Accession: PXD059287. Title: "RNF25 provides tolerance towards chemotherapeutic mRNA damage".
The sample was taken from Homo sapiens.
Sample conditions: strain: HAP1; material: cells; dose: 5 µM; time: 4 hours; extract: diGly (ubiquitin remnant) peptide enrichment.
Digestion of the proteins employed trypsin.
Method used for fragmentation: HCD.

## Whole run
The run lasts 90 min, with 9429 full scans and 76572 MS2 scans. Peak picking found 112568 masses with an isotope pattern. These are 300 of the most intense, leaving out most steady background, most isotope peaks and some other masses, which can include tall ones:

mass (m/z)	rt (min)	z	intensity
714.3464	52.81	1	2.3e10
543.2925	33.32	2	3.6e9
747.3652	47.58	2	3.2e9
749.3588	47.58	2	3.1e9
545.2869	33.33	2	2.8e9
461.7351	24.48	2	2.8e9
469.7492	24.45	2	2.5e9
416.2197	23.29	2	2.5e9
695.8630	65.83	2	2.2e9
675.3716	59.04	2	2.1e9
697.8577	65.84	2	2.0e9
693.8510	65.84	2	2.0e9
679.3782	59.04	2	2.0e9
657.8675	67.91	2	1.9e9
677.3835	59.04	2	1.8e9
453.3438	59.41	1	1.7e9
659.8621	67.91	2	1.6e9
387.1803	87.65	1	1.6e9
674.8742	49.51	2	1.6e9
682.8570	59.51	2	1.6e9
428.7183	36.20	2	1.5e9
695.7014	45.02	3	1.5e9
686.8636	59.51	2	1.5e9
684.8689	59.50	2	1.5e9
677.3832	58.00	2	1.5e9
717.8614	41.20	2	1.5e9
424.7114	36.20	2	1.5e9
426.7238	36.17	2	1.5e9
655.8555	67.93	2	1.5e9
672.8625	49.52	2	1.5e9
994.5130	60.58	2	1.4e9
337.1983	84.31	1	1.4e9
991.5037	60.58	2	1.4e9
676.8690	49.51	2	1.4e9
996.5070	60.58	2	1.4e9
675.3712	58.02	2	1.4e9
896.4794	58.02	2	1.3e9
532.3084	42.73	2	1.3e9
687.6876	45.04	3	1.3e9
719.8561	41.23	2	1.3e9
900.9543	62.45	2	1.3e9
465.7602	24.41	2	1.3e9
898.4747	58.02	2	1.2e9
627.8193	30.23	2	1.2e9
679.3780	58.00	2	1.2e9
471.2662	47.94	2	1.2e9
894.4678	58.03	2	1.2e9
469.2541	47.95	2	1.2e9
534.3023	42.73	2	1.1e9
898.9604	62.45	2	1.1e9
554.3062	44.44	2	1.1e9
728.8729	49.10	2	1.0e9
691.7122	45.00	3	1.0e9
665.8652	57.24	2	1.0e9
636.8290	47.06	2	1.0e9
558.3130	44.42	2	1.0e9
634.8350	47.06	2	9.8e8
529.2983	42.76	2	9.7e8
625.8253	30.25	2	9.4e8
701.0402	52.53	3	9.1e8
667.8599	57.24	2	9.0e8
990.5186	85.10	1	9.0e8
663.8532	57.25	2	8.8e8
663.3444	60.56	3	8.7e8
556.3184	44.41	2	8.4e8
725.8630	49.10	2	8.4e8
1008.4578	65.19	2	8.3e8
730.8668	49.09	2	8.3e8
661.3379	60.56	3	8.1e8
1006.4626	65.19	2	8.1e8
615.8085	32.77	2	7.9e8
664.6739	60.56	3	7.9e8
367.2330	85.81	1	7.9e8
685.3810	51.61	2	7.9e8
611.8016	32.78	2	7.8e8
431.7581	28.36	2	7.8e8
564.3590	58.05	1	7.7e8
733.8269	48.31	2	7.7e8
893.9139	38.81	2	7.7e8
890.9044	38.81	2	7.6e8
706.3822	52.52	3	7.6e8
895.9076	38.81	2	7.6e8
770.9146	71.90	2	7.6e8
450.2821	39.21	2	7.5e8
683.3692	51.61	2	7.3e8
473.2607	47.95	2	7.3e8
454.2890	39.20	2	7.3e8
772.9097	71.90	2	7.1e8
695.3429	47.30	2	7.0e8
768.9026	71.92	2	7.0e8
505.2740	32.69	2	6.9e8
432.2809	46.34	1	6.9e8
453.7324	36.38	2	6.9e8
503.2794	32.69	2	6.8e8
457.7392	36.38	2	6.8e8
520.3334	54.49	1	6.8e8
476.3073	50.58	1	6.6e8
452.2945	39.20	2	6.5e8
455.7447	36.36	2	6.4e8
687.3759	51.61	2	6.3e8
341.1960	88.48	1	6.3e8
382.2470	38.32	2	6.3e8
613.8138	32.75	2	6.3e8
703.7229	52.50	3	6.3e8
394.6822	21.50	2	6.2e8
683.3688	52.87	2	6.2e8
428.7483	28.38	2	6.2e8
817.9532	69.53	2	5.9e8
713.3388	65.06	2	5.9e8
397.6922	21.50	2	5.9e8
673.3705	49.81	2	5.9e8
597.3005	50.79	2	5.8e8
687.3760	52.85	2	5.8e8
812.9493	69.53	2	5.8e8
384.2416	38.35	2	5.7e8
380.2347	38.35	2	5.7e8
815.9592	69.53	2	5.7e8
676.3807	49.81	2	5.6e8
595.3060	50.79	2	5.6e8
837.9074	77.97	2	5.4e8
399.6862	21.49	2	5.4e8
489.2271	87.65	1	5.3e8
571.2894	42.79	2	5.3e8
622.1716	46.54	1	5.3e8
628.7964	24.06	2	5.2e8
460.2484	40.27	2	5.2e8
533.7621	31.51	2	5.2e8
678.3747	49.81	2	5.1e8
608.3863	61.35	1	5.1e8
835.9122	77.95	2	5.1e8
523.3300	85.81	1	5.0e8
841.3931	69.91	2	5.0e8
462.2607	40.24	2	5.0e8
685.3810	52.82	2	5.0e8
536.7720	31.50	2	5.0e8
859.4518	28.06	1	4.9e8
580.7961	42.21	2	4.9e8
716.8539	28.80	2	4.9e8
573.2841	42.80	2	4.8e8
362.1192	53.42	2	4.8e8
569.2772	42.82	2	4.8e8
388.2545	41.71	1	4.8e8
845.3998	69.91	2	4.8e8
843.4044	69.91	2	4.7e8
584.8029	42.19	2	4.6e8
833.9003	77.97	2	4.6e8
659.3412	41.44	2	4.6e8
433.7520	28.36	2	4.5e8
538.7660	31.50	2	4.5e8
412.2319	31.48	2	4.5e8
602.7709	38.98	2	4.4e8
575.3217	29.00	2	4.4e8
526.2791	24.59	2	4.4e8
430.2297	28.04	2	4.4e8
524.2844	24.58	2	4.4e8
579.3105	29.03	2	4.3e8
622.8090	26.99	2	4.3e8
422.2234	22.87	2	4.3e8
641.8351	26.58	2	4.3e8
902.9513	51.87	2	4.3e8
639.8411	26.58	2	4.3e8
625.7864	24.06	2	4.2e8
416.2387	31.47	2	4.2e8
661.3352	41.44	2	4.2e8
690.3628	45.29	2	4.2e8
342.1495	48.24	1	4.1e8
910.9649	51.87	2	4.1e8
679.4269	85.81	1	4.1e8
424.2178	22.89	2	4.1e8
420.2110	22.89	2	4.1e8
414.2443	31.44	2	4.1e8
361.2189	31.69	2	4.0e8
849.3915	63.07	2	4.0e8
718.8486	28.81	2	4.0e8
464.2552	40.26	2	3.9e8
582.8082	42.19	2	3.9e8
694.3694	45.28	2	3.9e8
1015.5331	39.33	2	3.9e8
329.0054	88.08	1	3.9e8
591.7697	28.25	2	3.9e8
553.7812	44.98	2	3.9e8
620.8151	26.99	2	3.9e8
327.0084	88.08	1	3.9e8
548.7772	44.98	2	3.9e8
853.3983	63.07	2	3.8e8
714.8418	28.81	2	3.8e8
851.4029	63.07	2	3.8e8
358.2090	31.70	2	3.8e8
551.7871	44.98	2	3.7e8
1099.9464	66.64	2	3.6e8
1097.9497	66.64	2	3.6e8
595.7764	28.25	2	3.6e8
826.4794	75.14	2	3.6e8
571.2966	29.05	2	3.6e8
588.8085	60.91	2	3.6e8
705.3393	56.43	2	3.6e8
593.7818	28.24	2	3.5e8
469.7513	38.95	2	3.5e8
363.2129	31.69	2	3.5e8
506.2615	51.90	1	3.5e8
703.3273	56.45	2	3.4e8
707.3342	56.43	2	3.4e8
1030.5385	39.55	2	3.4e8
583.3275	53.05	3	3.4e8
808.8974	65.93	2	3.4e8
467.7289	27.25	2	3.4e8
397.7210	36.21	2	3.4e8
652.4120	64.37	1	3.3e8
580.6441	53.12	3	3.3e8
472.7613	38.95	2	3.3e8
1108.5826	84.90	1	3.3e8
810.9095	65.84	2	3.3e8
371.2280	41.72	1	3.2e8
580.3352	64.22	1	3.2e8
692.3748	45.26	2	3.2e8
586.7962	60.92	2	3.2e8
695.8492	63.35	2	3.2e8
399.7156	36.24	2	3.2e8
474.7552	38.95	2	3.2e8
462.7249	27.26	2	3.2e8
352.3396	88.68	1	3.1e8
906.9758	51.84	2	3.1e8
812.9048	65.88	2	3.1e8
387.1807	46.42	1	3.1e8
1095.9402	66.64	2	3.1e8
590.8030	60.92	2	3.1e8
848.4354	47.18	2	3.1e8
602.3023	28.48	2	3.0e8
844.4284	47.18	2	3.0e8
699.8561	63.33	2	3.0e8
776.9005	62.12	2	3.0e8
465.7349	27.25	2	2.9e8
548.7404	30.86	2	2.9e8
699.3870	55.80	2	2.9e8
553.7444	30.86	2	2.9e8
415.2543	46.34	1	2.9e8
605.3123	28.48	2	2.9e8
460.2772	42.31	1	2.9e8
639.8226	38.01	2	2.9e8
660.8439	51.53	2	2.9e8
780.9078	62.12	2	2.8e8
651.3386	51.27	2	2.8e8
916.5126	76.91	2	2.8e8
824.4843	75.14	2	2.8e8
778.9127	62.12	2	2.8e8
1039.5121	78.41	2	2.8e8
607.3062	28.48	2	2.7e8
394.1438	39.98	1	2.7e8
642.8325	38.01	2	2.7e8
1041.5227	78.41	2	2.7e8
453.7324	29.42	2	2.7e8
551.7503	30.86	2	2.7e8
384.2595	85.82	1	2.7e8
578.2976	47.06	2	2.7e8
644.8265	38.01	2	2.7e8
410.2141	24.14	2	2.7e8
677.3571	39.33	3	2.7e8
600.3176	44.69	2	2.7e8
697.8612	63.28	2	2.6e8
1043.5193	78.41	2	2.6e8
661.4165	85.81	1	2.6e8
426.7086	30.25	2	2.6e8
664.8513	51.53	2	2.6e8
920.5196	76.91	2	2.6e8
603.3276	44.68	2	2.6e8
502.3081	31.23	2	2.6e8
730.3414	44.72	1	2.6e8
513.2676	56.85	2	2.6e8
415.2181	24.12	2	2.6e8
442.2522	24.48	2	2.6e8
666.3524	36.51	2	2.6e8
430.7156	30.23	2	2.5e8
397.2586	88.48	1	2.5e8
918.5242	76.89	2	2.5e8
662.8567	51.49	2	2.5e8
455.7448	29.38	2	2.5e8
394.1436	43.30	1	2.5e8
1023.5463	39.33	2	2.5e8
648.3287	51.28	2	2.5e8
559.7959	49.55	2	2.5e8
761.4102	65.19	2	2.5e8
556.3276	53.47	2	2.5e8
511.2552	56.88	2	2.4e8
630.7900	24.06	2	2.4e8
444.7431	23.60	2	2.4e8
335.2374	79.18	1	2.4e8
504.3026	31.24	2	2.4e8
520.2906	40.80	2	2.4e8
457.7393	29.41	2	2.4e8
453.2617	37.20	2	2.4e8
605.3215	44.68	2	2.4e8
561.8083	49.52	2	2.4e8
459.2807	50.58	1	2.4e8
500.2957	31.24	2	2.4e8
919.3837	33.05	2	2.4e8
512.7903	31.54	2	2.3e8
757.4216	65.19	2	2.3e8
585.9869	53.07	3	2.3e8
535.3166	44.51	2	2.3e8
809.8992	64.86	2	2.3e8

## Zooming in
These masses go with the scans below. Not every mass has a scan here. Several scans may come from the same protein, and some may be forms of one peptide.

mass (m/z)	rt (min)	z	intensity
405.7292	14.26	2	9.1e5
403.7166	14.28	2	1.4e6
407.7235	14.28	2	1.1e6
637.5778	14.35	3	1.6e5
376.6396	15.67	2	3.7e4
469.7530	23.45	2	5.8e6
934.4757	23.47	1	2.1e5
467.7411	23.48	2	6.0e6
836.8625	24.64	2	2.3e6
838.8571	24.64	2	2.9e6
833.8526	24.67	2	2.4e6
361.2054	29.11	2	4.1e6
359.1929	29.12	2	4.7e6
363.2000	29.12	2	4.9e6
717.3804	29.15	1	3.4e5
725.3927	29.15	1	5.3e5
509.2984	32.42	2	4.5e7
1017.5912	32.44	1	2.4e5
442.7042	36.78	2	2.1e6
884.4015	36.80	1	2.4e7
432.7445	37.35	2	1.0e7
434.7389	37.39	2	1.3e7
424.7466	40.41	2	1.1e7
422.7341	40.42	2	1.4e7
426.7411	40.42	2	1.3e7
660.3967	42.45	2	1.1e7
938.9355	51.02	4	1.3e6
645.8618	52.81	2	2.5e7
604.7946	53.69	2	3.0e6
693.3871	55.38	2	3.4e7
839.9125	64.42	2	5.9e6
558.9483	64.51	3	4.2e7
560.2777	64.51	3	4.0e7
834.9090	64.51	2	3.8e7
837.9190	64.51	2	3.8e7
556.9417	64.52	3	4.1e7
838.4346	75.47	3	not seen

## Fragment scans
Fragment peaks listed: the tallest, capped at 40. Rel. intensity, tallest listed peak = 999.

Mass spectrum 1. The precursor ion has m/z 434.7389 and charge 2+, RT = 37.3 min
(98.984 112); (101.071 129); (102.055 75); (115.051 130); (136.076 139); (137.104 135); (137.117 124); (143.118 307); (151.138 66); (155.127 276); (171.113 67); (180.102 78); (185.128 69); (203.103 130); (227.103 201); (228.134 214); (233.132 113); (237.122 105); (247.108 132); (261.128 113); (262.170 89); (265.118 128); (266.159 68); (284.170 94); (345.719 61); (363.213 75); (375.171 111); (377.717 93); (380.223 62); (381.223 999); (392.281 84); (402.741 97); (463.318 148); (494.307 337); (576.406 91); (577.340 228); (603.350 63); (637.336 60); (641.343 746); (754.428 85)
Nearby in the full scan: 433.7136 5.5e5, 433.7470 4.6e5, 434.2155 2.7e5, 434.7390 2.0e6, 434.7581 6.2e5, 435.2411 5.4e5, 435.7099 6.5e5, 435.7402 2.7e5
Fragment ions:
mz,ion
155.13,y(1)
284.17,y(2)
381.22,y(3)
494.31,y(4)
641.34,y(5)
754.43,y(6)
377.72,y(6)++
115.05,b(2)
228.13,b(3)
375.17,b(4)
137.12,y(1)-H2O
266.16,y(2)-H2O
363.21,y(3)-H2O
577.34,y(5)-CH4SO
345.72,y(6)-CH4SO++
402.74,parent-CH4SO++
143.12,int. GI-CO
171.11,int. GI
227.10,int. PE
233.13,int. IM(+15.99)-CO
261.13,int. IM(+15.99)
102.06,immonium E
Best candidate: GGIM(+15.99)LPEK(+8.01)
Confidence: 0.99

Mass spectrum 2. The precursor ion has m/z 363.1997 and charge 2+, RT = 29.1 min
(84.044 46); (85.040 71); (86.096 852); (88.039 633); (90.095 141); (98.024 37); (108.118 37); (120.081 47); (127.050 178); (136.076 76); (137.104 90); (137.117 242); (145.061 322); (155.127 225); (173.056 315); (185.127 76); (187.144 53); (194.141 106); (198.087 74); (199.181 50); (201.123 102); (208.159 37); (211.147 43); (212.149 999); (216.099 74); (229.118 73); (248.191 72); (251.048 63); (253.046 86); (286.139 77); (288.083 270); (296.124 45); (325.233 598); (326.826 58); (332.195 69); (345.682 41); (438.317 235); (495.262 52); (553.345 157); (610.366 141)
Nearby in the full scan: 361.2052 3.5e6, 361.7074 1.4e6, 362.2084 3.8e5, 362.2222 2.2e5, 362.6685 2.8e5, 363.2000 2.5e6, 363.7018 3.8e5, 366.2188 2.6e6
Fragment ions:
mz,ion
155.13,y(1)
212.15,y(2)
325.23,y(3)
438.32,y(4)
553.35,y(5)
610.37,y(6)
173.06,b(2)
288.08,b(3)
137.12,y(1)-H2O
211.15,y(4)-NH3++
88.04,a(1)
145.06,a(2)
201.12,int. DI-CO
229.12,int. DI
286.14,int. GDI
86.10,immonium L/I
Best candidate: DGDILGK(+8.01)
Confidence: 0.99

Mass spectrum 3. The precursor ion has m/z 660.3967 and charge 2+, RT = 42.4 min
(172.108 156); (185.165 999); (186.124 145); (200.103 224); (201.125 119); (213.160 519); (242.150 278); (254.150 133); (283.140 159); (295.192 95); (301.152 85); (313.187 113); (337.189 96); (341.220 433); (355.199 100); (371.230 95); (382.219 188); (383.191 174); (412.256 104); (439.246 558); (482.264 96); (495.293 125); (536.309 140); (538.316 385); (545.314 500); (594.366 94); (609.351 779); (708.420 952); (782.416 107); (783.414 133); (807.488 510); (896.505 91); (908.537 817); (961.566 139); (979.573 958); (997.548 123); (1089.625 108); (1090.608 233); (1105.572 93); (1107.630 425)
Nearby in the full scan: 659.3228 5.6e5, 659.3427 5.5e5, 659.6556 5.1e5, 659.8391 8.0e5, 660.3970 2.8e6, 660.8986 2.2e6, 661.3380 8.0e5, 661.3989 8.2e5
Fragment ions:
mz,ion
295.19,y(3)
439.25,y(5)
538.32,y(6)
609.35,y(7)
708.42,y(8)
807.49,y(9)
908.54,y(10)
979.57,y(11)
1107.63,y(12)
213.16,b(2)
341.22,b(3)
412.26,b(4)
961.57,y(11)-H2O
1089.63,y(12)-H2O
1090.61,y(12)-NH3
545.31,y(12)-H2O++
495.29,b(5)-H2O
594.37,b(6)-H2O
185.17,a(2)
172.11,int. QA-CO
200.10,int. QA
201.13,int. TV
242.15,int. LQ
283.14,int. QAT-H2O
301.15,int. QAT
313.19,int. LQA
371.23,int. ATVV
Best candidate: VLQATVVAVGSGSK(+4.03)
Confidence: 0.99

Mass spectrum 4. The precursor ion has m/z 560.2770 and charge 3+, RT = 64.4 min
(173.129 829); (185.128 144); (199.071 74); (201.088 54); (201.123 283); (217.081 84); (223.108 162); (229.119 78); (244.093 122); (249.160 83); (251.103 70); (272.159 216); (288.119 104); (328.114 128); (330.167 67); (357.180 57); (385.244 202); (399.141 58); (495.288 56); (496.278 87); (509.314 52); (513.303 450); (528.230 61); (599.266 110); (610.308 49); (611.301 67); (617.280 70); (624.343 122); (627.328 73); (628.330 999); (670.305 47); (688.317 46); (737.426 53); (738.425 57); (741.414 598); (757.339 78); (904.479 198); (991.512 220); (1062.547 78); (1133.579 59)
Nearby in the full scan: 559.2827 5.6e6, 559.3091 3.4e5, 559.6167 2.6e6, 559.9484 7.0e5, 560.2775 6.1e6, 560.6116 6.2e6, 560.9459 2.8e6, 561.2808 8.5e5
Fragment ions:
mz,ion
185.13,y(1)
272.16,y(2)
385.24,y(3)
513.30,y(4)
628.33,y(5)
741.41,y(6)
904.48,y(7)
991.51,y(8)
1062.55,y(9)
1133.58,y(10)
201.12,b(2)
330.17,b(3)
617.28,b(6)
688.32,b(7)
495.29,y(4)-H2O
496.28,y(4)-NH3
611.30,y(5)-NH3
528.23,b(5)-H2O
599.27,b(6)-H2O
670.31,b(7)-H2O
757.34,b(8)-H2O
173.13,a(2)
199.07,int. ES-H2O
201.09,int. EA
217.08,int. ES
223.11,int. SY-CO
229.12,int. VE
244.09,int. DQ
251.10,int. SY
288.12,int. SEA
357.18,int. LDQ
Best candidate: TVESEAASYLDQISR(+10.01)
Confidence: 0.99

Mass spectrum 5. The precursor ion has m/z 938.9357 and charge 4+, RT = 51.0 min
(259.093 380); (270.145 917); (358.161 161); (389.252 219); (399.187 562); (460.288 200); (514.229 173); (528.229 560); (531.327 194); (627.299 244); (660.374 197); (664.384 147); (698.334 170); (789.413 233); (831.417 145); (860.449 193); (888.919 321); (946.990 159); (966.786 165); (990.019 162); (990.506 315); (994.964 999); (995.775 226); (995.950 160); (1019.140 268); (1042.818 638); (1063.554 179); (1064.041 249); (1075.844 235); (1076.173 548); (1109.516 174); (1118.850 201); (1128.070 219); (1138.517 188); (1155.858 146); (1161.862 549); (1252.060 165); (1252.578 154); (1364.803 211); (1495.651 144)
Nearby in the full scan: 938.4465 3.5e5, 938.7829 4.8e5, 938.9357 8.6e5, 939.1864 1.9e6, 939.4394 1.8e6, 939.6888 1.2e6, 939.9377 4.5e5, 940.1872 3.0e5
Fragment ions:
mz,ion
389.25,y(2)
460.29,y(3)
531.33,y(4)
660.37,y(5)
789.41,y(6)
860.45,y(7)
831.42,y(15)++
888.92,y(16)++
994.96,y(18)++
1252.06,y(23)++
1019.14,y(29)+++
1042.82,y(30)+++
1075.84,y(31)+++
1118.85,y(32)+++
1161.86,y(33)+++
270.15,b(3)
399.19,b(4)
528.23,b(5)
627.30,b(6)
698.33,b(7)
259.09,int. EE
358.16,int. VEE
1076.17,y(31)+++ iso1
Best candidate: (+42.01)-AGVEEVAASGSHLNGDLDPDDREEGAASTAEEAAK(+114.04)K
Confidence: 0.90

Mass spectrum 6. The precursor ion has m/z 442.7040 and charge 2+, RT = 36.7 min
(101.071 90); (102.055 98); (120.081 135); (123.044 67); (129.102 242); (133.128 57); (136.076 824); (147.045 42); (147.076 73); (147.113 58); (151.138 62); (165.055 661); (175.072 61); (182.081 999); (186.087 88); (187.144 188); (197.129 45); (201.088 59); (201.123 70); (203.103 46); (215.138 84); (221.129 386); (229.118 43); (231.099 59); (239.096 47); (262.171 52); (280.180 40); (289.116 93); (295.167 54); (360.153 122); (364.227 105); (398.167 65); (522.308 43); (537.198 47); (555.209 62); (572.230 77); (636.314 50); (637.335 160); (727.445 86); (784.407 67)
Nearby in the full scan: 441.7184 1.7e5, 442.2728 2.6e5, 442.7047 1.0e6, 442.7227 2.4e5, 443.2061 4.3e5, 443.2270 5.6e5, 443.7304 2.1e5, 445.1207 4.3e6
Fragment ions:
mz,ion
182.08,y(1)
295.17,y(2)
175.07,b(2)
289.12,b(3)
360.15,b(4)
572.23,b(6)-H2O
147.08,a(2)
186.09,int. NA
187.14,int. TL-CO
197.13,int. TL-H2O
201.09,int. AE
203.10,int. ET-CO
215.14,int. TL
231.10,int. ET
102.06,immonium E
136.08,immonium Y
Best candidate: SSNAETLY
Confidence: 0.99

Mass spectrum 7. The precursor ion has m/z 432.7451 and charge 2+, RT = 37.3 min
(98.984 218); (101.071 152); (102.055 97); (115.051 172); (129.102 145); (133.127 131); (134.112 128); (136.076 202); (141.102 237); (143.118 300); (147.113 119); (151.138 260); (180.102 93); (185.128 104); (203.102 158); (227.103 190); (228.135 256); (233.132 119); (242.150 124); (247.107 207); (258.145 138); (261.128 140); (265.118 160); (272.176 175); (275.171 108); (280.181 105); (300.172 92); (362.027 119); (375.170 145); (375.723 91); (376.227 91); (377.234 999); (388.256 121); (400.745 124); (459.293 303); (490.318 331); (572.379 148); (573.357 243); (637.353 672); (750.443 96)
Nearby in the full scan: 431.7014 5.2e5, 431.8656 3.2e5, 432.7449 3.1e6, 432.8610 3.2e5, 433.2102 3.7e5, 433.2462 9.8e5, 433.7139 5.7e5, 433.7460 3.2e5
Compared with scan 1, this peptide measures about 3.99 Da lighter. Recurring here: that scan's b(2), b(3) and b(4). Moved by the same mass: scan 1's y(1) to 151.14, y(2) to 280.18, y(3) to 377.23, y(4) to 490.32, y(5) to 637.35.
Fragment ions:
mz,ion
151.14,y(1)
280.18,y(2)
377.23,y(3)
490.32,y(4)
637.35,y(5)
750.44,y(6)
375.72,y(6)++
115.05,b(2)
228.14,b(3)
375.17,b(4)
133.13,y(1)-H2O
134.11,y(1)-NH3
573.36,y(5)-CH4SO
400.75,parent-CH4SO++
227.10,int. PE
233.13,int. IM(+15.99)-CO
261.13,int. IM(+15.99)
102.06,immonium E
Best candidate: GGIM(+15.99)LPEK(+4.03)
Confidence: 0.99

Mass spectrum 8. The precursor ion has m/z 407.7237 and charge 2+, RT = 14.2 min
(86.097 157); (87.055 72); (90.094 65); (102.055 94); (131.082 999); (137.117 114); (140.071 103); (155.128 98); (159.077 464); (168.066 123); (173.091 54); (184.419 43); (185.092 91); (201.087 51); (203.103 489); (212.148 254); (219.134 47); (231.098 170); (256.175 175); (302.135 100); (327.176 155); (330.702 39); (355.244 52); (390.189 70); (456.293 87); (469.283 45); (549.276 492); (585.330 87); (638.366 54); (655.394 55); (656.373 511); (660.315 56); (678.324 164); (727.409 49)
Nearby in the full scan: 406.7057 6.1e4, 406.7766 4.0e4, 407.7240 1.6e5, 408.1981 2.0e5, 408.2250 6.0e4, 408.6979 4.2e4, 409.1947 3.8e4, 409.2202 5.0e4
Fragment ions:
mz,ion
155.13,y(1)
256.18,y(2)
355.24,y(3)
456.29,y(4)
585.33,y(5)
656.37,y(6)
727.41,y(7)
159.08,b(2)
660.32,b(7)
137.12,y(1)-H2O
638.37,y(6)-H2O
131.08,a(2)
173.09,int. AE-CO
201.09,int. AE
203.10,int. ET-CO
231.10,int. ET
302.14,int. AET
102.06,immonium E
Best candidate: SAAETVTK(+8.01)
Confidence: 0.99

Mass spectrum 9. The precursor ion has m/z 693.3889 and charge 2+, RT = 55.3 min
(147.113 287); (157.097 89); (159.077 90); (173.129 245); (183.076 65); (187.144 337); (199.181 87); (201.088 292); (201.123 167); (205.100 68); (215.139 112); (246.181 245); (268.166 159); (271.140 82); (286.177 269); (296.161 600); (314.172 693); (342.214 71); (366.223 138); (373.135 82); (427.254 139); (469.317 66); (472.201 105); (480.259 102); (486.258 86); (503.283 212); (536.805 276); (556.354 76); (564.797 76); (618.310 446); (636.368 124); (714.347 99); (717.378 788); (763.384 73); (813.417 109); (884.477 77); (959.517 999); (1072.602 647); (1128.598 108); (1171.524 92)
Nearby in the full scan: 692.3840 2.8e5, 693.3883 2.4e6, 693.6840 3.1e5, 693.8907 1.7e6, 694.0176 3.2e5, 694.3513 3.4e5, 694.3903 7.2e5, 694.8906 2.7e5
Fragment ions:
mz,ion
147.11,y(1)
246.18,y(2)
503.28,y(4)
618.31,y(5)
717.38,y(6)
959.52,y(7)
480.26,y(7)++
1072.60,y(8)
536.81,y(8)++
201.09,b(2)
314.17,b(3)
427.25,b(4)
486.26,y(4)-NH3
183.08,b(2)-H2O
296.16,b(3)-H2O
286.18,a(3)
173.13,int. SL-CO
201.12,int. SL
342.21,int. K(+114.04)V
373.14,int. DQE
469.32,int. LLK(+114.04)
472.20,int. VDQE
Best candidate: (+42.01)-ASLLK(+114.04)VDQEVK
Confidence: 0.99

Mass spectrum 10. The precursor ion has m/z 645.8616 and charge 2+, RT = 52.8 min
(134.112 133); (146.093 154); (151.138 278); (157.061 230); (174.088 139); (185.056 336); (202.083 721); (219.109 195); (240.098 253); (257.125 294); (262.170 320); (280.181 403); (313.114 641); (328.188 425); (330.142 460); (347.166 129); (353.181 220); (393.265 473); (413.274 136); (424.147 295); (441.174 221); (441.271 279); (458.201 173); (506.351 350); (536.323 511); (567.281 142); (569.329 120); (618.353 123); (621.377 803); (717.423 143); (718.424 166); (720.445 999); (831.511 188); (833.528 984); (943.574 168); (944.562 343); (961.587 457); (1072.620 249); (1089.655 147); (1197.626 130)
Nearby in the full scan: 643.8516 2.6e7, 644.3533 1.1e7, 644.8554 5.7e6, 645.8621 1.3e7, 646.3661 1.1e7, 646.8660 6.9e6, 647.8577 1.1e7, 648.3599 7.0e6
Fragment ions:
mz,ion
151.14,y(1)
280.18,y(2)
393.27,y(3)
506.35,y(4)
621.38,y(5)
720.45,y(6)
833.53,y(7)
961.59,y(8)
1089.66,y(9)
202.08,b(2)
330.14,b(3)
458.20,b(4)
134.11,y(1)-NH3
262.17,y(2)-H2O
943.57,y(8)-H2O
944.56,y(8)-NH3
1072.62,y(9)-NH3
536.32,y(9)-H2O++
185.06,b(2)-NH3
313.11,b(3)-NH3
441.17,b(4)-NH3
174.09,a(2)
257.13,int. QQ
328.19,int. LVD
441.27,int. LVDI
Best candidate: SNQQLVDIIEK(+4.03)
Confidence: 0.99

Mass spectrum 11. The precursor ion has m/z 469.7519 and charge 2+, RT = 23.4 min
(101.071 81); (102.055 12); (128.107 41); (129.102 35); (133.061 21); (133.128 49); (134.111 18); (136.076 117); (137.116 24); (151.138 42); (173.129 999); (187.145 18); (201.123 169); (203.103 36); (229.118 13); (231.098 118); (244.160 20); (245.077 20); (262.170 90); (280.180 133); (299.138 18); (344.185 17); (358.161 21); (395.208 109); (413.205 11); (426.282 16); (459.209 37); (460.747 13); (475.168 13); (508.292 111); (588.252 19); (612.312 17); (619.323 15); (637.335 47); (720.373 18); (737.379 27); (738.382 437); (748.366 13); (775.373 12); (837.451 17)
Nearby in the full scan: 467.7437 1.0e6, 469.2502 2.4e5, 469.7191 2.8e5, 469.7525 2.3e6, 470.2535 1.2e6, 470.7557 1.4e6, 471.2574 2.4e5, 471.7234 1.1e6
Fragment ions:
mz,ion
151.14,y(1)
280.18,y(2)
395.21,y(3)
508.29,y(4)
637.34,y(5)
738.38,y(6)
837.45,y(7)
201.12,b(2)
133.13,y(1)-H2O
134.11,y(1)-NH3
262.17,y(2)-H2O
619.32,y(5)-H2O
720.37,y(6)-H2O
413.21,b(4)-H2O
173.13,a(2)
460.75,parent-H2O++
203.10,int. TE-CO
229.12,int. ID
231.10,int. TE
245.08,int. DE
358.16,int. EID
459.21,int. TEID
102.06,immonium E
Best candidate: TVTEIDEK(+4.03)
Confidence: 0.99

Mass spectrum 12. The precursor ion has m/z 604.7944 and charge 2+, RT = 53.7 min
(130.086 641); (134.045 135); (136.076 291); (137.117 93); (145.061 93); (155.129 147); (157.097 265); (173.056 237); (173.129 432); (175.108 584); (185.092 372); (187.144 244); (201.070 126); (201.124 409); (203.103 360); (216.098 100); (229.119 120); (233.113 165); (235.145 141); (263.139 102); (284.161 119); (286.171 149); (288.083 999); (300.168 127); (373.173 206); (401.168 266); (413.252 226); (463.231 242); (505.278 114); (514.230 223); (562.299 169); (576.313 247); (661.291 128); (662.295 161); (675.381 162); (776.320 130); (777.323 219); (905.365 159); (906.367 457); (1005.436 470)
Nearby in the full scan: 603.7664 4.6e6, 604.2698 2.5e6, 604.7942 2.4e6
Fragment ions:
mz,ion
134.05,y(1)
233.11,y(2)
173.06,b(2)
288.08,b(3)
401.17,b(4)
145.06,a(2)
373.17,a(4)
413.25,int. LGK(+114.04)
463.23,int. GK(+114.04)Y
505.28,int. K(+114.04)YV
562.30,int. GK(+114.04)YV
576.31,int. LGK(+114.04)Y
136.08,immonium Y
Best candidate: DGDILGK(+114.04)YVD
Confidence: 0.99

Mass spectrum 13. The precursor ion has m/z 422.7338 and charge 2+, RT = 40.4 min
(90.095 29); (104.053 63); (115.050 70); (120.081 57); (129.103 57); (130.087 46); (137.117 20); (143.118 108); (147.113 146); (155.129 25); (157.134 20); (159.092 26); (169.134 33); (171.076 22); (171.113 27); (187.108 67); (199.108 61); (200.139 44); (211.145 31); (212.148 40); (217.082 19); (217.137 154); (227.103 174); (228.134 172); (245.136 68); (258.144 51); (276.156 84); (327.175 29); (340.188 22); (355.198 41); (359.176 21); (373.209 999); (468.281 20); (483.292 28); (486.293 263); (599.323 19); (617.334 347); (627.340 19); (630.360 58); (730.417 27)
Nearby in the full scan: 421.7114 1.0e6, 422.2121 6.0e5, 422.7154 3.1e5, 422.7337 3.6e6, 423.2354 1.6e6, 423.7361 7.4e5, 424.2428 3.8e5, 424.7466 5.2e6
Compared with scan 7, this peptide measures about 20.02 Da lighter. The peaks in common include that scan's b(2) and b(3). Moved by the same mass: scan 7's y(5) to 617.33, y(6) to 730.42.
Fragment ions:
mz,ion
147.11,y(1)
276.16,y(2)
373.21,y(3)
486.29,y(4)
617.33,y(5)
730.42,y(6)
115.05,b(2)
228.13,b(3)
359.18,b(4)
129.10,y(1)-H2O
130.09,y(1)-NH3
258.14,y(2)-H2O
355.20,y(3)-H2O
468.28,y(4)-H2O
599.32,y(5)-H2O
200.14,a(3)
143.12,int. GI-CO
171.11,int. GI
199.11,int. PE-CO
211.15,int. LP
227.10,int. PE
340.19,int. LPE
104.05,immonium M
Best candidate: GGIMLPEK
Confidence: 0.99

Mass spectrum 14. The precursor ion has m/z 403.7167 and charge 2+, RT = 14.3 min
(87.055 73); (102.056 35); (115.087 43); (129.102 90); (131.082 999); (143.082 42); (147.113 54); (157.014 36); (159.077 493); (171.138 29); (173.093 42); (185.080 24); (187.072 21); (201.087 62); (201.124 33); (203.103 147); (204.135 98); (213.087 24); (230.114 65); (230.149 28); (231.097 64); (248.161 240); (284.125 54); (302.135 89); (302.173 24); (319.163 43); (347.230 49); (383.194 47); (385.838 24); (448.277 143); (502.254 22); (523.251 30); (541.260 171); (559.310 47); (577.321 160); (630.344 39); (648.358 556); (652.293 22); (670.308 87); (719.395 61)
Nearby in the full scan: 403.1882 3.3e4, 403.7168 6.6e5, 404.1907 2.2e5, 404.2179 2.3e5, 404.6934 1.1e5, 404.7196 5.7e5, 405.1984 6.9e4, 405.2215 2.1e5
Compared with scan 8, this peptide measures about 8.01 Da lighter. Shared peaks include scan 8's b(2). Shifted by that mass: scan 8's y(1) to 147.11, y(2) to 248.16, y(3) to 347.23, y(4) to 448.28, y(5) to 577.32.
Fragment ions:
mz,ion
147.11,y(1)
248.16,y(2)
347.23,y(3)
448.28,y(4)
577.32,y(5)
648.36,y(6)
719.40,y(7)
159.08,b(2)
230.11,b(3)
129.10,y(1)-H2O
230.15,y(2)-H2O
559.31,y(5)-H2O
630.34,y(6)-H2O
541.26,b(6)-H2O
131.08,a(2)
115.09,int. AA-CO
143.08,int. AA
173.09,int. AE-CO
201.09,int. AE
201.12,int. TV
203.10,int. ET-CO
213.09,int. ET-H2O
231.10,int. ET
284.13,int. AET-H2O
302.14,int. AET
302.17,int. TVT
102.06,immonium E
Best candidate: SAAETVTK
Confidence: 0.99

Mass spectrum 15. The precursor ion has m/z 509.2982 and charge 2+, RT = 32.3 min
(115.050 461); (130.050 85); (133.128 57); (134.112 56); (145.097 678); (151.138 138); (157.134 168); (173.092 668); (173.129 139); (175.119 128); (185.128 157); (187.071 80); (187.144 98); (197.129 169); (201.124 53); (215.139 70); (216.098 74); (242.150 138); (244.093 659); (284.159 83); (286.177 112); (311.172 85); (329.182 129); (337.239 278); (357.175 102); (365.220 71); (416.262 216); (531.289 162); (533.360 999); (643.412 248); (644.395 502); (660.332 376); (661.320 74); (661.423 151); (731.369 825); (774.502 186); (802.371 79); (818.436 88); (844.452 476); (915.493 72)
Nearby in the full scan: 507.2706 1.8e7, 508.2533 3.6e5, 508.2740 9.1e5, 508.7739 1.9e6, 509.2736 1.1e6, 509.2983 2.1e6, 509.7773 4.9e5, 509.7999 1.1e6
Fragment ions:
mz,ion
151.14,y(1)
337.24,y(3)
533.36,y(5)
661.42,y(6)
774.50,y(7)
115.05,b(2)
244.09,b(3)
357.18,b(4)
133.13,y(1)-H2O
134.11,y(1)-NH3
643.41,y(6)-H2O
644.40,y(6)-NH3
216.10,a(3)
329.18,a(4)
187.07,int. GE
197.13,int. PV
242.15,int. IQ
284.16,int. PVS
286.18,int. VSV
Best candidate: GGEIQPVSVK(+4.03)
Confidence: 0.99

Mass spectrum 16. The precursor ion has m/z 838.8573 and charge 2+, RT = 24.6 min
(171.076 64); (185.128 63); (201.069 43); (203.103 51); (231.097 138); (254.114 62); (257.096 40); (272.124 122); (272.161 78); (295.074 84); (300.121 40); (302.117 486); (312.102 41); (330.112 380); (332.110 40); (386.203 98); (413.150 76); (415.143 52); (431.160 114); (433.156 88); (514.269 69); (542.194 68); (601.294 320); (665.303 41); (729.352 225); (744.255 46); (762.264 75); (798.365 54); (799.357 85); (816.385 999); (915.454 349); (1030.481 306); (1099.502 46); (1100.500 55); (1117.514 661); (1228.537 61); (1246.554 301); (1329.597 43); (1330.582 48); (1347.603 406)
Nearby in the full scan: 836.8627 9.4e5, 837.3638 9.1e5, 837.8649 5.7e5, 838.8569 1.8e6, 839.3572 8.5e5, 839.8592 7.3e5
Fragment ions:
mz,ion
185.13,y(1)
272.16,y(2)
386.20,y(3)
601.29,y(5)
729.35,y(6)
816.39,y(7)
915.45,y(8)
1030.48,y(9)
1117.51,y(10)
1246.55,y(11)
1347.60,y(12)
330.11,b(2)
431.16,b(3)
762.26,b(6)
799.36,y(7)-NH3
1099.50,y(10)-H2O
1228.54,y(11)-H2O
1329.60,y(12)-H2O
1330.58,y(12)-NH3
665.30,y(12)-H2O++
312.10,b(2)-H2O
413.15,b(3)-H2O
542.19,b(4)-H2O
744.26,b(6)-H2O
302.12,a(2)
203.10,int. TE-CO
231.10,int. TE
332.11,int. ESD
433.16,int. TESD
1100.50,y(10)-H2O iso1
Best candidate: TC[+125.0477]TESDVSQSQNSR[+10.0083]
Confidence: 0.90

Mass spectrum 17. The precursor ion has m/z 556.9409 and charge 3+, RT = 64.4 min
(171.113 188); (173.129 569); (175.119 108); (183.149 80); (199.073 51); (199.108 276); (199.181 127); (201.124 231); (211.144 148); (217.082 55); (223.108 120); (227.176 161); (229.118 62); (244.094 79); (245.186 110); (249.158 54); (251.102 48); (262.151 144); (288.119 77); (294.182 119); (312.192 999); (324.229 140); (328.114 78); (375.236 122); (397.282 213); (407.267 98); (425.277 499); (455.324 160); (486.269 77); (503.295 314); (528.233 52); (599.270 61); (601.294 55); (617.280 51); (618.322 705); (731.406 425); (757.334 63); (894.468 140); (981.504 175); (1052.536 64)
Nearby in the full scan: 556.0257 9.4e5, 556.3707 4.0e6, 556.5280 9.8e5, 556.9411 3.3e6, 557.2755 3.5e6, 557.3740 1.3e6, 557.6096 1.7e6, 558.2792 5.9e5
Relative to scan 4, the neutral mass is about 10.01 Da lighter. The peaks in common include scan 4's b(2) and b(6). Shifted by that mass: scan 4's y(1) to 175.12, y(2) to 262.15, y(3) to 375.24, y(4) to 503.30, y(5) to 618.32.
Fragment ions:
mz,ion
175.12,y(1)
262.15,y(2)
375.24,y(3)
503.30,y(4)
618.32,y(5)
731.41,y(6)
894.47,y(7)
981.50,y(8)
1052.54,y(9)
201.12,b(2)
617.28,b(6)
486.27,y(4)-NH3
601.29,y(5)-NH3
528.23,b(5)-H2O
599.27,b(6)-H2O
757.33,b(8)-H2O
173.13,a(2)
199.07,int. ES-H2O
217.08,int. ES
223.11,int. SY-CO
229.12,int. VE
244.09,int. DQ
251.10,int. SY
288.12,int. SEA
Best candidate: TVESEAASYLDQISR
Confidence: 0.99

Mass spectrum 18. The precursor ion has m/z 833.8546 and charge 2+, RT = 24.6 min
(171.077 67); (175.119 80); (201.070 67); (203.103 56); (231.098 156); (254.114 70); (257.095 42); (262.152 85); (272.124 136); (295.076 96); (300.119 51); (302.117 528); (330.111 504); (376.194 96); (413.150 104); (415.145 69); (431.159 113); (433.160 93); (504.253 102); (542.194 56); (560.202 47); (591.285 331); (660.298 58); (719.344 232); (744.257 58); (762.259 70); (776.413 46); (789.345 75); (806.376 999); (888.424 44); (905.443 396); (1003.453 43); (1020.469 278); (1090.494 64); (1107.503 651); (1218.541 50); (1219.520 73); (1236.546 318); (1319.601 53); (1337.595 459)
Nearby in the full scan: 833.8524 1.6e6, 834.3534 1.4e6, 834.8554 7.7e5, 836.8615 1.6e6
Compared with scan 16, this peptide measures about 10.01 Da lighter. Recurring here: scan 16's b(2), b(3) and b(6). Moved by the same mass: that scan's y(1) to 175.12, y(2) to 262.15, y(3) to 376.19, y(5) to 591.29, y(6) to 719.34.
Fragment ions:
mz,ion
175.12,y(1)
262.15,y(2)
376.19,y(3)
504.25,y(4)
591.29,y(5)
719.34,y(6)
806.38,y(7)
905.44,y(8)
1020.47,y(9)
1107.50,y(10)
1236.55,y(11)
1337.60,y(12)
330.11,b(2)
431.16,b(3)
560.20,b(4)
762.26,b(6)
789.35,y(7)-NH3
888.42,y(8)-NH3
1003.45,y(9)-NH3
1218.54,y(11)-H2O
1219.52,y(11)-NH3
660.30,y(12)-H2O++
413.15,b(3)-H2O
542.19,b(4)-H2O
744.26,b(6)-H2O
302.12,a(2)
203.10,int. TE-CO
231.10,int. TE
433.16,int. TESD
Best candidate: TC[+125.0477]TESDVSQSQNSR
Confidence: 0.90

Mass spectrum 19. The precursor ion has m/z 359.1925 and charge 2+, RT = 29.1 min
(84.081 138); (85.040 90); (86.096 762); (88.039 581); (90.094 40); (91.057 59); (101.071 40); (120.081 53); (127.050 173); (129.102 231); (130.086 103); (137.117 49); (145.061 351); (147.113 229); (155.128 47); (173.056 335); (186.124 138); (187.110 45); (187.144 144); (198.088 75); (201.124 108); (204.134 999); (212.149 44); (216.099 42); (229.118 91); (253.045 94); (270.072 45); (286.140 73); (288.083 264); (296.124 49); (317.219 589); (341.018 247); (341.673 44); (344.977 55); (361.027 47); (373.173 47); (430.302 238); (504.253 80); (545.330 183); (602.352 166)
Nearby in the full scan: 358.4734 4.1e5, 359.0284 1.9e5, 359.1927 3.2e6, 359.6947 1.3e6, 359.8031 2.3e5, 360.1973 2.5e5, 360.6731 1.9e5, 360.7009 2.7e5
Compared with scan 2, the neutral mass is about 8.01 Da lighter. Shared peaks include that scan's b(2) and b(3). Moved by the same mass: scan 2's y(1) to 147.11, y(2) to 204.13, y(3) to 317.22, y(4) to 430.30, y(5) to 545.33.
Fragment ions:
mz,ion
147.11,y(1)
204.13,y(2)
317.22,y(3)
430.30,y(4)
545.33,y(5)
602.35,y(6)
173.06,b(2)
288.08,b(3)
129.10,y(1)-H2O
130.09,y(1)-NH3
186.12,y(2)-H2O
187.11,y(2)-NH3
270.07,b(3)-H2O
88.04,a(1)
145.06,a(2)
201.12,int. DI-CO
229.12,int. DI
286.14,int. GDI
84.08,immonium K-NH3
86.10,immonium L/I
Best candidate: DGDILGK
Confidence: 0.99

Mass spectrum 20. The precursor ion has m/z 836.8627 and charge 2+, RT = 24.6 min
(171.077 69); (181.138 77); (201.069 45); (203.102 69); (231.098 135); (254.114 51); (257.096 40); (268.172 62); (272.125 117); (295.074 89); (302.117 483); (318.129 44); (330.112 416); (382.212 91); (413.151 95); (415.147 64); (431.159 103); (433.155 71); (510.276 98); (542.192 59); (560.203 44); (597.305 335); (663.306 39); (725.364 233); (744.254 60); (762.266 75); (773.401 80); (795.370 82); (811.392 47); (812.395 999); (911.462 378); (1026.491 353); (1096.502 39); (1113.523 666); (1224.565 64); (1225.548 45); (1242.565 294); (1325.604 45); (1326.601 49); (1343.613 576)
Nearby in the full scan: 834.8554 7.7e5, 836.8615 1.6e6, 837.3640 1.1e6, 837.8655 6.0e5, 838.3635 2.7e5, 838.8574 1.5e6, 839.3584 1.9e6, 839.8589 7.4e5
Relative to scan 18, this peptide measures about 6.02 Da heavier. The peaks in common include scan 18's b(2), b(3), b(4) and b(6). Shifted by that mass: that scan's y(1) to 181.14, y(2) to 268.17, y(3) to 382.21, y(4) to 510.28, y(5) to 597.31.
Fragment ions:
mz,ion
181.14,y(1)
268.17,y(2)
382.21,y(3)
510.28,y(4)
597.31,y(5)
725.36,y(6)
812.40,y(7)
911.46,y(8)
1026.49,y(9)
1113.52,y(10)
1242.57,y(11)
1343.61,y(12)
330.11,b(2)
431.16,b(3)
560.20,b(4)
762.27,b(6)
795.37,y(7)-NH3
1096.50,y(10)-NH3
1224.57,y(11)-H2O
1225.55,y(11)-NH3
1325.60,y(12)-H2O
663.31,y(12)-H2O++
413.15,b(3)-H2O
542.19,b(4)-H2O
744.25,b(6)-H2O
302.12,a(2)
203.10,int. TE-CO
231.10,int. TE
318.13,int. TES
433.16,int. TESD
1326.60,y(12)-H2O iso1
Best candidate: TC[+125.0477]TESDVSQSQNSR[+6.0201]
Confidence: 0.90

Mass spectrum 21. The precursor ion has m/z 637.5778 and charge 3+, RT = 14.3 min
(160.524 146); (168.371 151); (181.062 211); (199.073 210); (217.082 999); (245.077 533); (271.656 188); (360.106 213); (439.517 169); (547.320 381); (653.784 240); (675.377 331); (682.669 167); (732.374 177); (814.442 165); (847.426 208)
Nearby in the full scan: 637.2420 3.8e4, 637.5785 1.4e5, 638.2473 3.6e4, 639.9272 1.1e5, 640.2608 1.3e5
Fragment ions:
mz,ion
547.32,y(4)
675.38,y(6)
847.43,y(8)
653.78,y(13)++
245.08,b(2)
360.11,b(3)
217.08,a(2)
Best candidate: DEDDEDGDGDGDGATGK(+114.04)K picked at isotope +1
Confidence: 0.85
Also possible: DEDDEDGDGDGDGATGKK(+114.04) picked at isotope +1, probability 0.05
These differ only in where the modification sits.

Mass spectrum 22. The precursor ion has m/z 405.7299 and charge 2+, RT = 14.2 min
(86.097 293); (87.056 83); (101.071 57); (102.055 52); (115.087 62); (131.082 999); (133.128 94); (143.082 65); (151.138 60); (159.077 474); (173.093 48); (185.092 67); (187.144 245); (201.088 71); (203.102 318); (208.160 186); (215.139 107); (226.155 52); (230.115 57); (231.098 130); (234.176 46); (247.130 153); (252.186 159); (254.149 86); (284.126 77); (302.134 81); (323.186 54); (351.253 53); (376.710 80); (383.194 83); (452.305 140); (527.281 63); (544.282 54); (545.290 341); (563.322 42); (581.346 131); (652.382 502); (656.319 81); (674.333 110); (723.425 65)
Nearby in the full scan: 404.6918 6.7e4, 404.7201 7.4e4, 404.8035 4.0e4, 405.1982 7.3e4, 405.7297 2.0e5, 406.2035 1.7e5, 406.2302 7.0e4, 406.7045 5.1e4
Compared with scan 14, the neutral mass is about 4.03 Da heavier. Shared peaks include that scan's b(2) and b(3). Moved by the same mass: scan 14's y(1) to 151.14, y(2) to 252.19, y(3) to 351.25, y(4) to 452.31, y(5) to 581.35.
Fragment ions:
mz,ion
151.14,y(1)
252.19,y(2)
351.25,y(3)
452.31,y(4)
581.35,y(5)
652.38,y(6)
723.43,y(7)
159.08,b(2)
230.12,b(3)
133.13,y(1)-H2O
234.18,y(2)-H2O
131.08,a(2)
115.09,int. AA-CO
143.08,int. AA
173.09,int. AE-CO
201.09,int. AE
203.10,int. ET-CO
231.10,int. ET
284.13,int. AET-H2O
302.13,int. AET
102.06,immonium E
Best candidate: SAAETVTK(+4.03)
Confidence: 0.99

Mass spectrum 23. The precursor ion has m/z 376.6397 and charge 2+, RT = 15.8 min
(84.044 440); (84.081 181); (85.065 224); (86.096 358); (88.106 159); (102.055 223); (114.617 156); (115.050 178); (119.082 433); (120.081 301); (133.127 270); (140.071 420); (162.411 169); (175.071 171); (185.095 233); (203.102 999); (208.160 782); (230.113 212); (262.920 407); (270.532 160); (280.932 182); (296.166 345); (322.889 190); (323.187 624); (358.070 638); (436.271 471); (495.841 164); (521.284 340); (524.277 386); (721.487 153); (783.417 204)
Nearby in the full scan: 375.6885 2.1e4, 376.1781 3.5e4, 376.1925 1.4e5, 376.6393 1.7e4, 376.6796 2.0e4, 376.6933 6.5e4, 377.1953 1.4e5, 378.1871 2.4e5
Fragment ions: none
Best candidate: unknown

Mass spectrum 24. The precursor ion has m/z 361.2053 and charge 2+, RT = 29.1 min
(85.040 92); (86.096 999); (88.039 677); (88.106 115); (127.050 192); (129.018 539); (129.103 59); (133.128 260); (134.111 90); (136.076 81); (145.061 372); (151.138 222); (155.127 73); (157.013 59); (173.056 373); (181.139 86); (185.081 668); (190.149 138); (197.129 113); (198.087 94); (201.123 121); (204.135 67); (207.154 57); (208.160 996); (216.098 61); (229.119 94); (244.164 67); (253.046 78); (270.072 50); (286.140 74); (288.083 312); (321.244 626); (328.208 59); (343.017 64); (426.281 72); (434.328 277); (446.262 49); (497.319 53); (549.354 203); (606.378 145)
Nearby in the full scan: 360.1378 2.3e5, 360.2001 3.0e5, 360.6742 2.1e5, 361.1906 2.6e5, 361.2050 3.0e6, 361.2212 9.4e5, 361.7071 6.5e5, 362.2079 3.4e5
Compared with scan 19, this peptide measures about 4.03 Da heavier. Shared peaks include that scan's b(2) and b(3). Moved by the same mass: scan 19's y(1) to 151.14, y(2) to 208.16, y(3) to 321.24, y(4) to 434.33, y(5) to 549.35.
Fragment ions:
mz,ion
151.14,y(1)
208.16,y(2)
321.24,y(3)
434.33,y(4)
549.35,y(5)
606.38,y(6)
173.06,b(2)
288.08,b(3)
133.13,y(1)-H2O
134.11,y(1)-NH3
190.15,y(2)-H2O
270.07,b(3)-H2O
88.04,a(1)
145.06,a(2)
201.12,int. DI-CO
229.12,int. DI
286.14,int. GDI
86.10,immonium L/I
Best candidate: DGDILGK(+4.03)
Confidence: 0.99

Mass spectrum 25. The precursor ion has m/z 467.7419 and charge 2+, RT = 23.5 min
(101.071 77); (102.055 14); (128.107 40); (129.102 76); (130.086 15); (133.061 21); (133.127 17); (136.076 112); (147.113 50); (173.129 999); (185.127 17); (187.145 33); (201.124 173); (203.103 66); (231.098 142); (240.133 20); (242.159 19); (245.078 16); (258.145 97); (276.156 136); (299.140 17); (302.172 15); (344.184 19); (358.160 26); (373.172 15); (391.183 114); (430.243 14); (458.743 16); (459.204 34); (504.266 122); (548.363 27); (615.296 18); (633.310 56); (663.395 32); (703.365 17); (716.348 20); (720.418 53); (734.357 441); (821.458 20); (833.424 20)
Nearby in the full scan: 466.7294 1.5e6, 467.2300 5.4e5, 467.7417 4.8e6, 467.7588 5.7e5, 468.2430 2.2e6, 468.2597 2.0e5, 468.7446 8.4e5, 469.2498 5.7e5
Against scan 11, this peptide measures about 4.02 Da lighter. Recurring here: that scan's b(2). Shifted by that mass: scan 11's y(1) to 147.11, y(2) to 276.16, y(3) to 391.18, y(4) to 504.27, y(5) to 633.31.
Fragment ions:
mz,ion
147.11,y(1)
276.16,y(2)
391.18,y(3)
504.27,y(4)
633.31,y(5)
734.36,y(6)
833.42,y(7)
201.12,b(2)
302.17,b(3)
129.10,y(1)-H2O
130.09,y(1)-NH3
258.15,y(2)-H2O
373.17,y(3)-H2O
615.30,y(5)-H2O
716.35,y(6)-H2O
173.13,a(2)
203.10,int. TE-CO
231.10,int. TE
245.08,int. DE
344.18,int. TEI
358.16,int. EID
102.06,immonium E
Best candidate: TVTEIDEK
Confidence: 0.99

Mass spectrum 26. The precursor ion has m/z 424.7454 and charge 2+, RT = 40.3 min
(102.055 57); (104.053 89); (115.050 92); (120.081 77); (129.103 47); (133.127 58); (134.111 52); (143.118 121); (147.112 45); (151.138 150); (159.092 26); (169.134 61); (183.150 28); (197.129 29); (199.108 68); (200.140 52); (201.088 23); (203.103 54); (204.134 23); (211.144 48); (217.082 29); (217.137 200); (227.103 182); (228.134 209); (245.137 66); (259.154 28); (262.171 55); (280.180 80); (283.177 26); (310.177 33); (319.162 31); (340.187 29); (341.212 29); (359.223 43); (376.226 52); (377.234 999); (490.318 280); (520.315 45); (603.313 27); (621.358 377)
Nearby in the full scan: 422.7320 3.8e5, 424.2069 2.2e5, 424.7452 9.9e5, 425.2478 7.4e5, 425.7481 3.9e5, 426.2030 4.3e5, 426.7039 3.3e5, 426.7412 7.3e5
Compared with scan 13, the neutral mass is about 4.02 Da heavier. Shared peaks include that scan's b(2) and b(3). Shifted by that mass: that scan's y(1) to 151.14, y(2) to 280.18, y(3) to 377.23, y(4) to 490.32, y(5) to 621.36.
Fragment ions:
mz,ion
151.14,y(1)
280.18,y(2)
377.23,y(3)
490.32,y(4)
621.36,y(5)
115.05,b(2)
228.13,b(3)
133.13,y(1)-H2O
134.11,y(1)-NH3
262.17,y(2)-H2O
359.22,y(3)-H2O
200.14,a(3)
183.15,int. LP-CO
199.11,int. PE-CO
211.14,int. LP
227.10,int. PE
340.19,int. LPE
102.06,immonium E
104.05,immonium M
Best candidate: GGIMLPEK(+4.03)
Confidence: 0.99

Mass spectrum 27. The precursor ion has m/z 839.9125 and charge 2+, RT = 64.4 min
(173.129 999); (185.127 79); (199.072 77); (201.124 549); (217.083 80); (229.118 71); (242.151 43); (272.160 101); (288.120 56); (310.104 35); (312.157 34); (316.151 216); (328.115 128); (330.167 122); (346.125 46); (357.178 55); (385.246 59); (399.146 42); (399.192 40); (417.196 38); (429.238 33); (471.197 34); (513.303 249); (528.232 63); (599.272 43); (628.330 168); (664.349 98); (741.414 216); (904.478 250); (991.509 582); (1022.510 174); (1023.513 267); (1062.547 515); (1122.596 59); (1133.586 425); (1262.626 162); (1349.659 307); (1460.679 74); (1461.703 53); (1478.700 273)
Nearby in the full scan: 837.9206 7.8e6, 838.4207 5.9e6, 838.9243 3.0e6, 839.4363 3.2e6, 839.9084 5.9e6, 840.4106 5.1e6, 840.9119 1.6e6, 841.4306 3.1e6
The same neutral mass as scan 4, at another charge and at about the same time. Shared peaks include that scan's y(3), y(4), y(5), y(6), y(7), y(8), y(9) and y(10).
Fragment ions:
mz,ion
185.13,y(1)
272.16,y(2)
385.25,y(3)
513.30,y(4)
628.33,y(5)
741.41,y(6)
904.48,y(7)
991.51,y(8)
1062.55,y(9)
1133.59,y(10)
1262.63,y(11)
1349.66,y(12)
1478.70,y(13)
201.12,b(2)
330.17,b(3)
417.20,b(4)
1460.68,y(13)-H2O
312.16,b(3)-H2O
399.19,b(4)-H2O
528.23,b(5)-H2O
599.27,b(6)-H2O
173.13,a(2)
199.07,int. ES-H2O
217.08,int. ES
229.12,int. VE
242.15,int. QI
288.12,int. SEA
316.15,int. VES
328.12,int. ESE-H2O
346.13,int. ESE
357.18,int. LDQ
Best candidate: TVESEAASYLDQISR(+10.01)
Confidence: 0.99

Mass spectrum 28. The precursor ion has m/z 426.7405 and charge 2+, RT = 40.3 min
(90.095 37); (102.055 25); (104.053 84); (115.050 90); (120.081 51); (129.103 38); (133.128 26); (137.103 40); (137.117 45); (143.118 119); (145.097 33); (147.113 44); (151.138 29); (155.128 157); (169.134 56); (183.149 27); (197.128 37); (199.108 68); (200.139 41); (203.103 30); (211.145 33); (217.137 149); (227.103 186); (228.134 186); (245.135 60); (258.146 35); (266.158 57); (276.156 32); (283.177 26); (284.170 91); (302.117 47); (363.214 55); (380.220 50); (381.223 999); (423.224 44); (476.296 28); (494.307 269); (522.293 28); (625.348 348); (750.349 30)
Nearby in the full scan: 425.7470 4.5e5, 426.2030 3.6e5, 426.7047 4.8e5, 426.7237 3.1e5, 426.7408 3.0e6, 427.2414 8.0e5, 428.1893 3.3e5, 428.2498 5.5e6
Against scan 13, this peptide measures about 8.01 Da heavier. The peaks in common include scan 13's b(2) and b(3). Shifted by that mass: that scan's y(1) to 155.13, y(2) to 284.17, y(3) to 381.22, y(4) to 494.31, y(5) to 625.35.
Fragment ions:
mz,ion
155.13,y(1)
284.17,y(2)
381.22,y(3)
494.31,y(4)
625.35,y(5)
115.05,b(2)
228.13,b(3)
137.12,y(1)-H2O
266.16,y(2)-H2O
363.21,y(3)-H2O
476.30,y(4)-H2O
200.14,a(3)
183.15,int. LP-CO
199.11,int. PE-CO
211.15,int. LP
227.10,int. PE
102.06,immonium E
104.05,immonium M
Best candidate: GGIMLPEK(+8.01)
Confidence: 0.99

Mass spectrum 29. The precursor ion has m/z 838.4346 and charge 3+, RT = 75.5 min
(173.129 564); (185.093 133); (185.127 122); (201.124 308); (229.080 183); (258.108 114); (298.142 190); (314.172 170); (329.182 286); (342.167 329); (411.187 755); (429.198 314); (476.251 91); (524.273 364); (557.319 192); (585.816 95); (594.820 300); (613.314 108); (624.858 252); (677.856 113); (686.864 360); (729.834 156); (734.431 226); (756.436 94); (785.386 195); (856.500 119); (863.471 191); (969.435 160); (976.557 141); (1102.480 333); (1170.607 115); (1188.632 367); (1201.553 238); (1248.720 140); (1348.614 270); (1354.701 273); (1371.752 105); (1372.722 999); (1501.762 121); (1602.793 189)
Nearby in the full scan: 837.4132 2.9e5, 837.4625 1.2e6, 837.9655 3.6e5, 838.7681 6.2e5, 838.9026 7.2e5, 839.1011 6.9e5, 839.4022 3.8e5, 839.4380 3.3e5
Fragment ions: none
Best candidate: unknown

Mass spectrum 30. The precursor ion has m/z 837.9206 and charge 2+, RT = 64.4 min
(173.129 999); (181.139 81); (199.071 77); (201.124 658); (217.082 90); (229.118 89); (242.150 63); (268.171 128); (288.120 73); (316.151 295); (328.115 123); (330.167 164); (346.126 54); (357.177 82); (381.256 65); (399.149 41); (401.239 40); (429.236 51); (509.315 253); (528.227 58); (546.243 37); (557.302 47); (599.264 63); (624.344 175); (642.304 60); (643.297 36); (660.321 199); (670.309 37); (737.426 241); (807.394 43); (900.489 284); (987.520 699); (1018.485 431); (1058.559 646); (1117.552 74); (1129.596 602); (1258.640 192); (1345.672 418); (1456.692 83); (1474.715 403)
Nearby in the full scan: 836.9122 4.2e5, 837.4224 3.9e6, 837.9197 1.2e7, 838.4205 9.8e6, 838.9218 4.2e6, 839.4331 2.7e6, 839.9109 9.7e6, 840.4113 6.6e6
Compared with scan 17, this peptide measures about 6.03 Da heavier. Recurring here: scan 17's b(2). Moved by the same mass: that scan's y(1) to 181.14, y(2) to 268.17, y(3) to 381.26, y(4) to 509.32, y(5) to 624.34.
Fragment ions:
mz,ion
181.14,y(1)
268.17,y(2)
381.26,y(3)
509.32,y(4)
624.34,y(5)
737.43,y(6)
900.49,y(7)
987.52,y(8)
1058.56,y(9)
1129.60,y(10)
1258.64,y(11)
1345.67,y(12)
1474.72,y(13)
201.12,b(2)
330.17,b(3)
546.24,b(5)
1456.69,y(13)-H2O
528.23,b(5)-H2O
599.26,b(6)-H2O
670.31,b(7)-H2O
173.13,a(2)
199.07,int. ES-H2O
217.08,int. ES
229.12,int. VE
242.15,int. QI
288.12,int. SEA
316.15,int. VES
328.12,int. ESE-H2O
346.13,int. ESE
357.18,int. LDQ
Best candidate: TVESEAASYLDQISR(+6.02)
Confidence: 0.99

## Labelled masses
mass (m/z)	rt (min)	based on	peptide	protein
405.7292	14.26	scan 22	SAAETVTK(+4.03)	HSPE1
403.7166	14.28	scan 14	SAAETVTK	HSPE1
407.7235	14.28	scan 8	SAAETVTK(+8.01)	HSPE1
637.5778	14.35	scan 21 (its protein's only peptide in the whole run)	DEDDEDGDGDGDGATGK(+114.04)K picked at isotope +1 (site uncertain)	METAP2 (rests on one peptide)
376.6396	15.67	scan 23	no label	-
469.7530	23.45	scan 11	TVTEIDEK(+4.03)	PSME3
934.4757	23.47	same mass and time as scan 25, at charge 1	TVTEIDEK	PSME3
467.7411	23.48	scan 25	TVTEIDEK	PSME3
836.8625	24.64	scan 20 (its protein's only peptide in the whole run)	TC[+125.0477]TESDVSQSQNSR[+6.0201]	EYA4 (rests on one peptide)
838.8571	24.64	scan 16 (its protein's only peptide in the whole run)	TC[+125.0477]TESDVSQSQNSR[+10.0083]	EYA4 (rests on one peptide)
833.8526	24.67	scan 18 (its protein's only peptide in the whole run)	TC[+125.0477]TESDVSQSQNSR	EYA4 (rests on one peptide)
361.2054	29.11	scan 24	DGDILGK(+4.03)	HSPE1 (or a close relative)
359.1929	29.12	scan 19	DGDILGK	HSPE1 (or a close relative)
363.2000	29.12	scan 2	DGDILGK(+8.01)	HSPE1 (or a close relative)
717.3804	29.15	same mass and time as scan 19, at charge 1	DGDILGK	HSPE1 (or a close relative)
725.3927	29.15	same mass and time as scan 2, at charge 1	DGDILGK(+8.01)	HSPE1 (or a close relative)
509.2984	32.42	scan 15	GGEIQPVSVK(+4.03)	HSPE1
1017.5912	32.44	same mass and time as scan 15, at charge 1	GGEIQPVSVK(+4.03)	HSPE1
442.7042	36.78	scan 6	SSNAETLY	PSME3
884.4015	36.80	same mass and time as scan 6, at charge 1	SSNAETLY	PSME3
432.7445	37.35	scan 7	GGIM(+15.99)LPEK(+4.03)	HSPE1
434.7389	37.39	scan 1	GGIM(+15.99)LPEK(+8.01)	HSPE1
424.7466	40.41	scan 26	GGIMLPEK(+4.03)	HSPE1
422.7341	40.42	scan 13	GGIMLPEK	HSPE1
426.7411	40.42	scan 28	GGIMLPEK(+8.01)	HSPE1
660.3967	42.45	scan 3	VLQATVVAVGSGSK(+4.03)	HSPE1
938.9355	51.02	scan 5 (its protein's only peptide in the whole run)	(+42.01)-AGVEEVAASGSHLNGDLDPDDREEGAASTAEEAAK(+114.04)K	METAP2 (rests on one peptide)
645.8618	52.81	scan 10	SNQQLVDIIEK(+4.03)	PSME3
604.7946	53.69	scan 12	DGDILGK(+114.04)YVD	HSPE1
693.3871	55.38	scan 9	(+42.01)-ASLLK(+114.04)VDQEVK	PSME3
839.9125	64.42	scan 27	TVESEAASYLDQISR(+10.01)	PSME3
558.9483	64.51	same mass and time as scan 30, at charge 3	TVESEAASYLDQISR(+6.02)	PSME3
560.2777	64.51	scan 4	TVESEAASYLDQISR(+10.01)	PSME3
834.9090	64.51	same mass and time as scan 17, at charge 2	TVESEAASYLDQISR	PSME3
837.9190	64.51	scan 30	TVESEAASYLDQISR(+6.02)	PSME3
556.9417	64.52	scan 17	TVESEAASYLDQISR	PSME3
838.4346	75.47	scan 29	no label	-

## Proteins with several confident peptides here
- Scans 1, 2, 3, 7, 8, 12, 13, 14, 15, 19, 22, 24, 26 and 28: 6 peptides of 10 kDa heat shock protein, mitochondrial (HSPE1, P61604). These scans cover residues 21-36, 41-54, 57-66 and 93-102 of its 102 residues. 1 of the peptides could also come from a close relative.
- Scans 4, 6, 9, 10, 11, 17, 25, 27 and 30: 5 peptides of Proteasome activator complex subunit 3 (PSME3, P61289). These scans cover residues 2-12, 111-121, 167-181, 205-212 and 247-254 of its 254 residues.
- Scans 5 and 21: 2 peptides of Methionine aminopeptidase 2 (METAP2, P50579). These scans cover residues 2-37 and 82-99 of its 478 residues.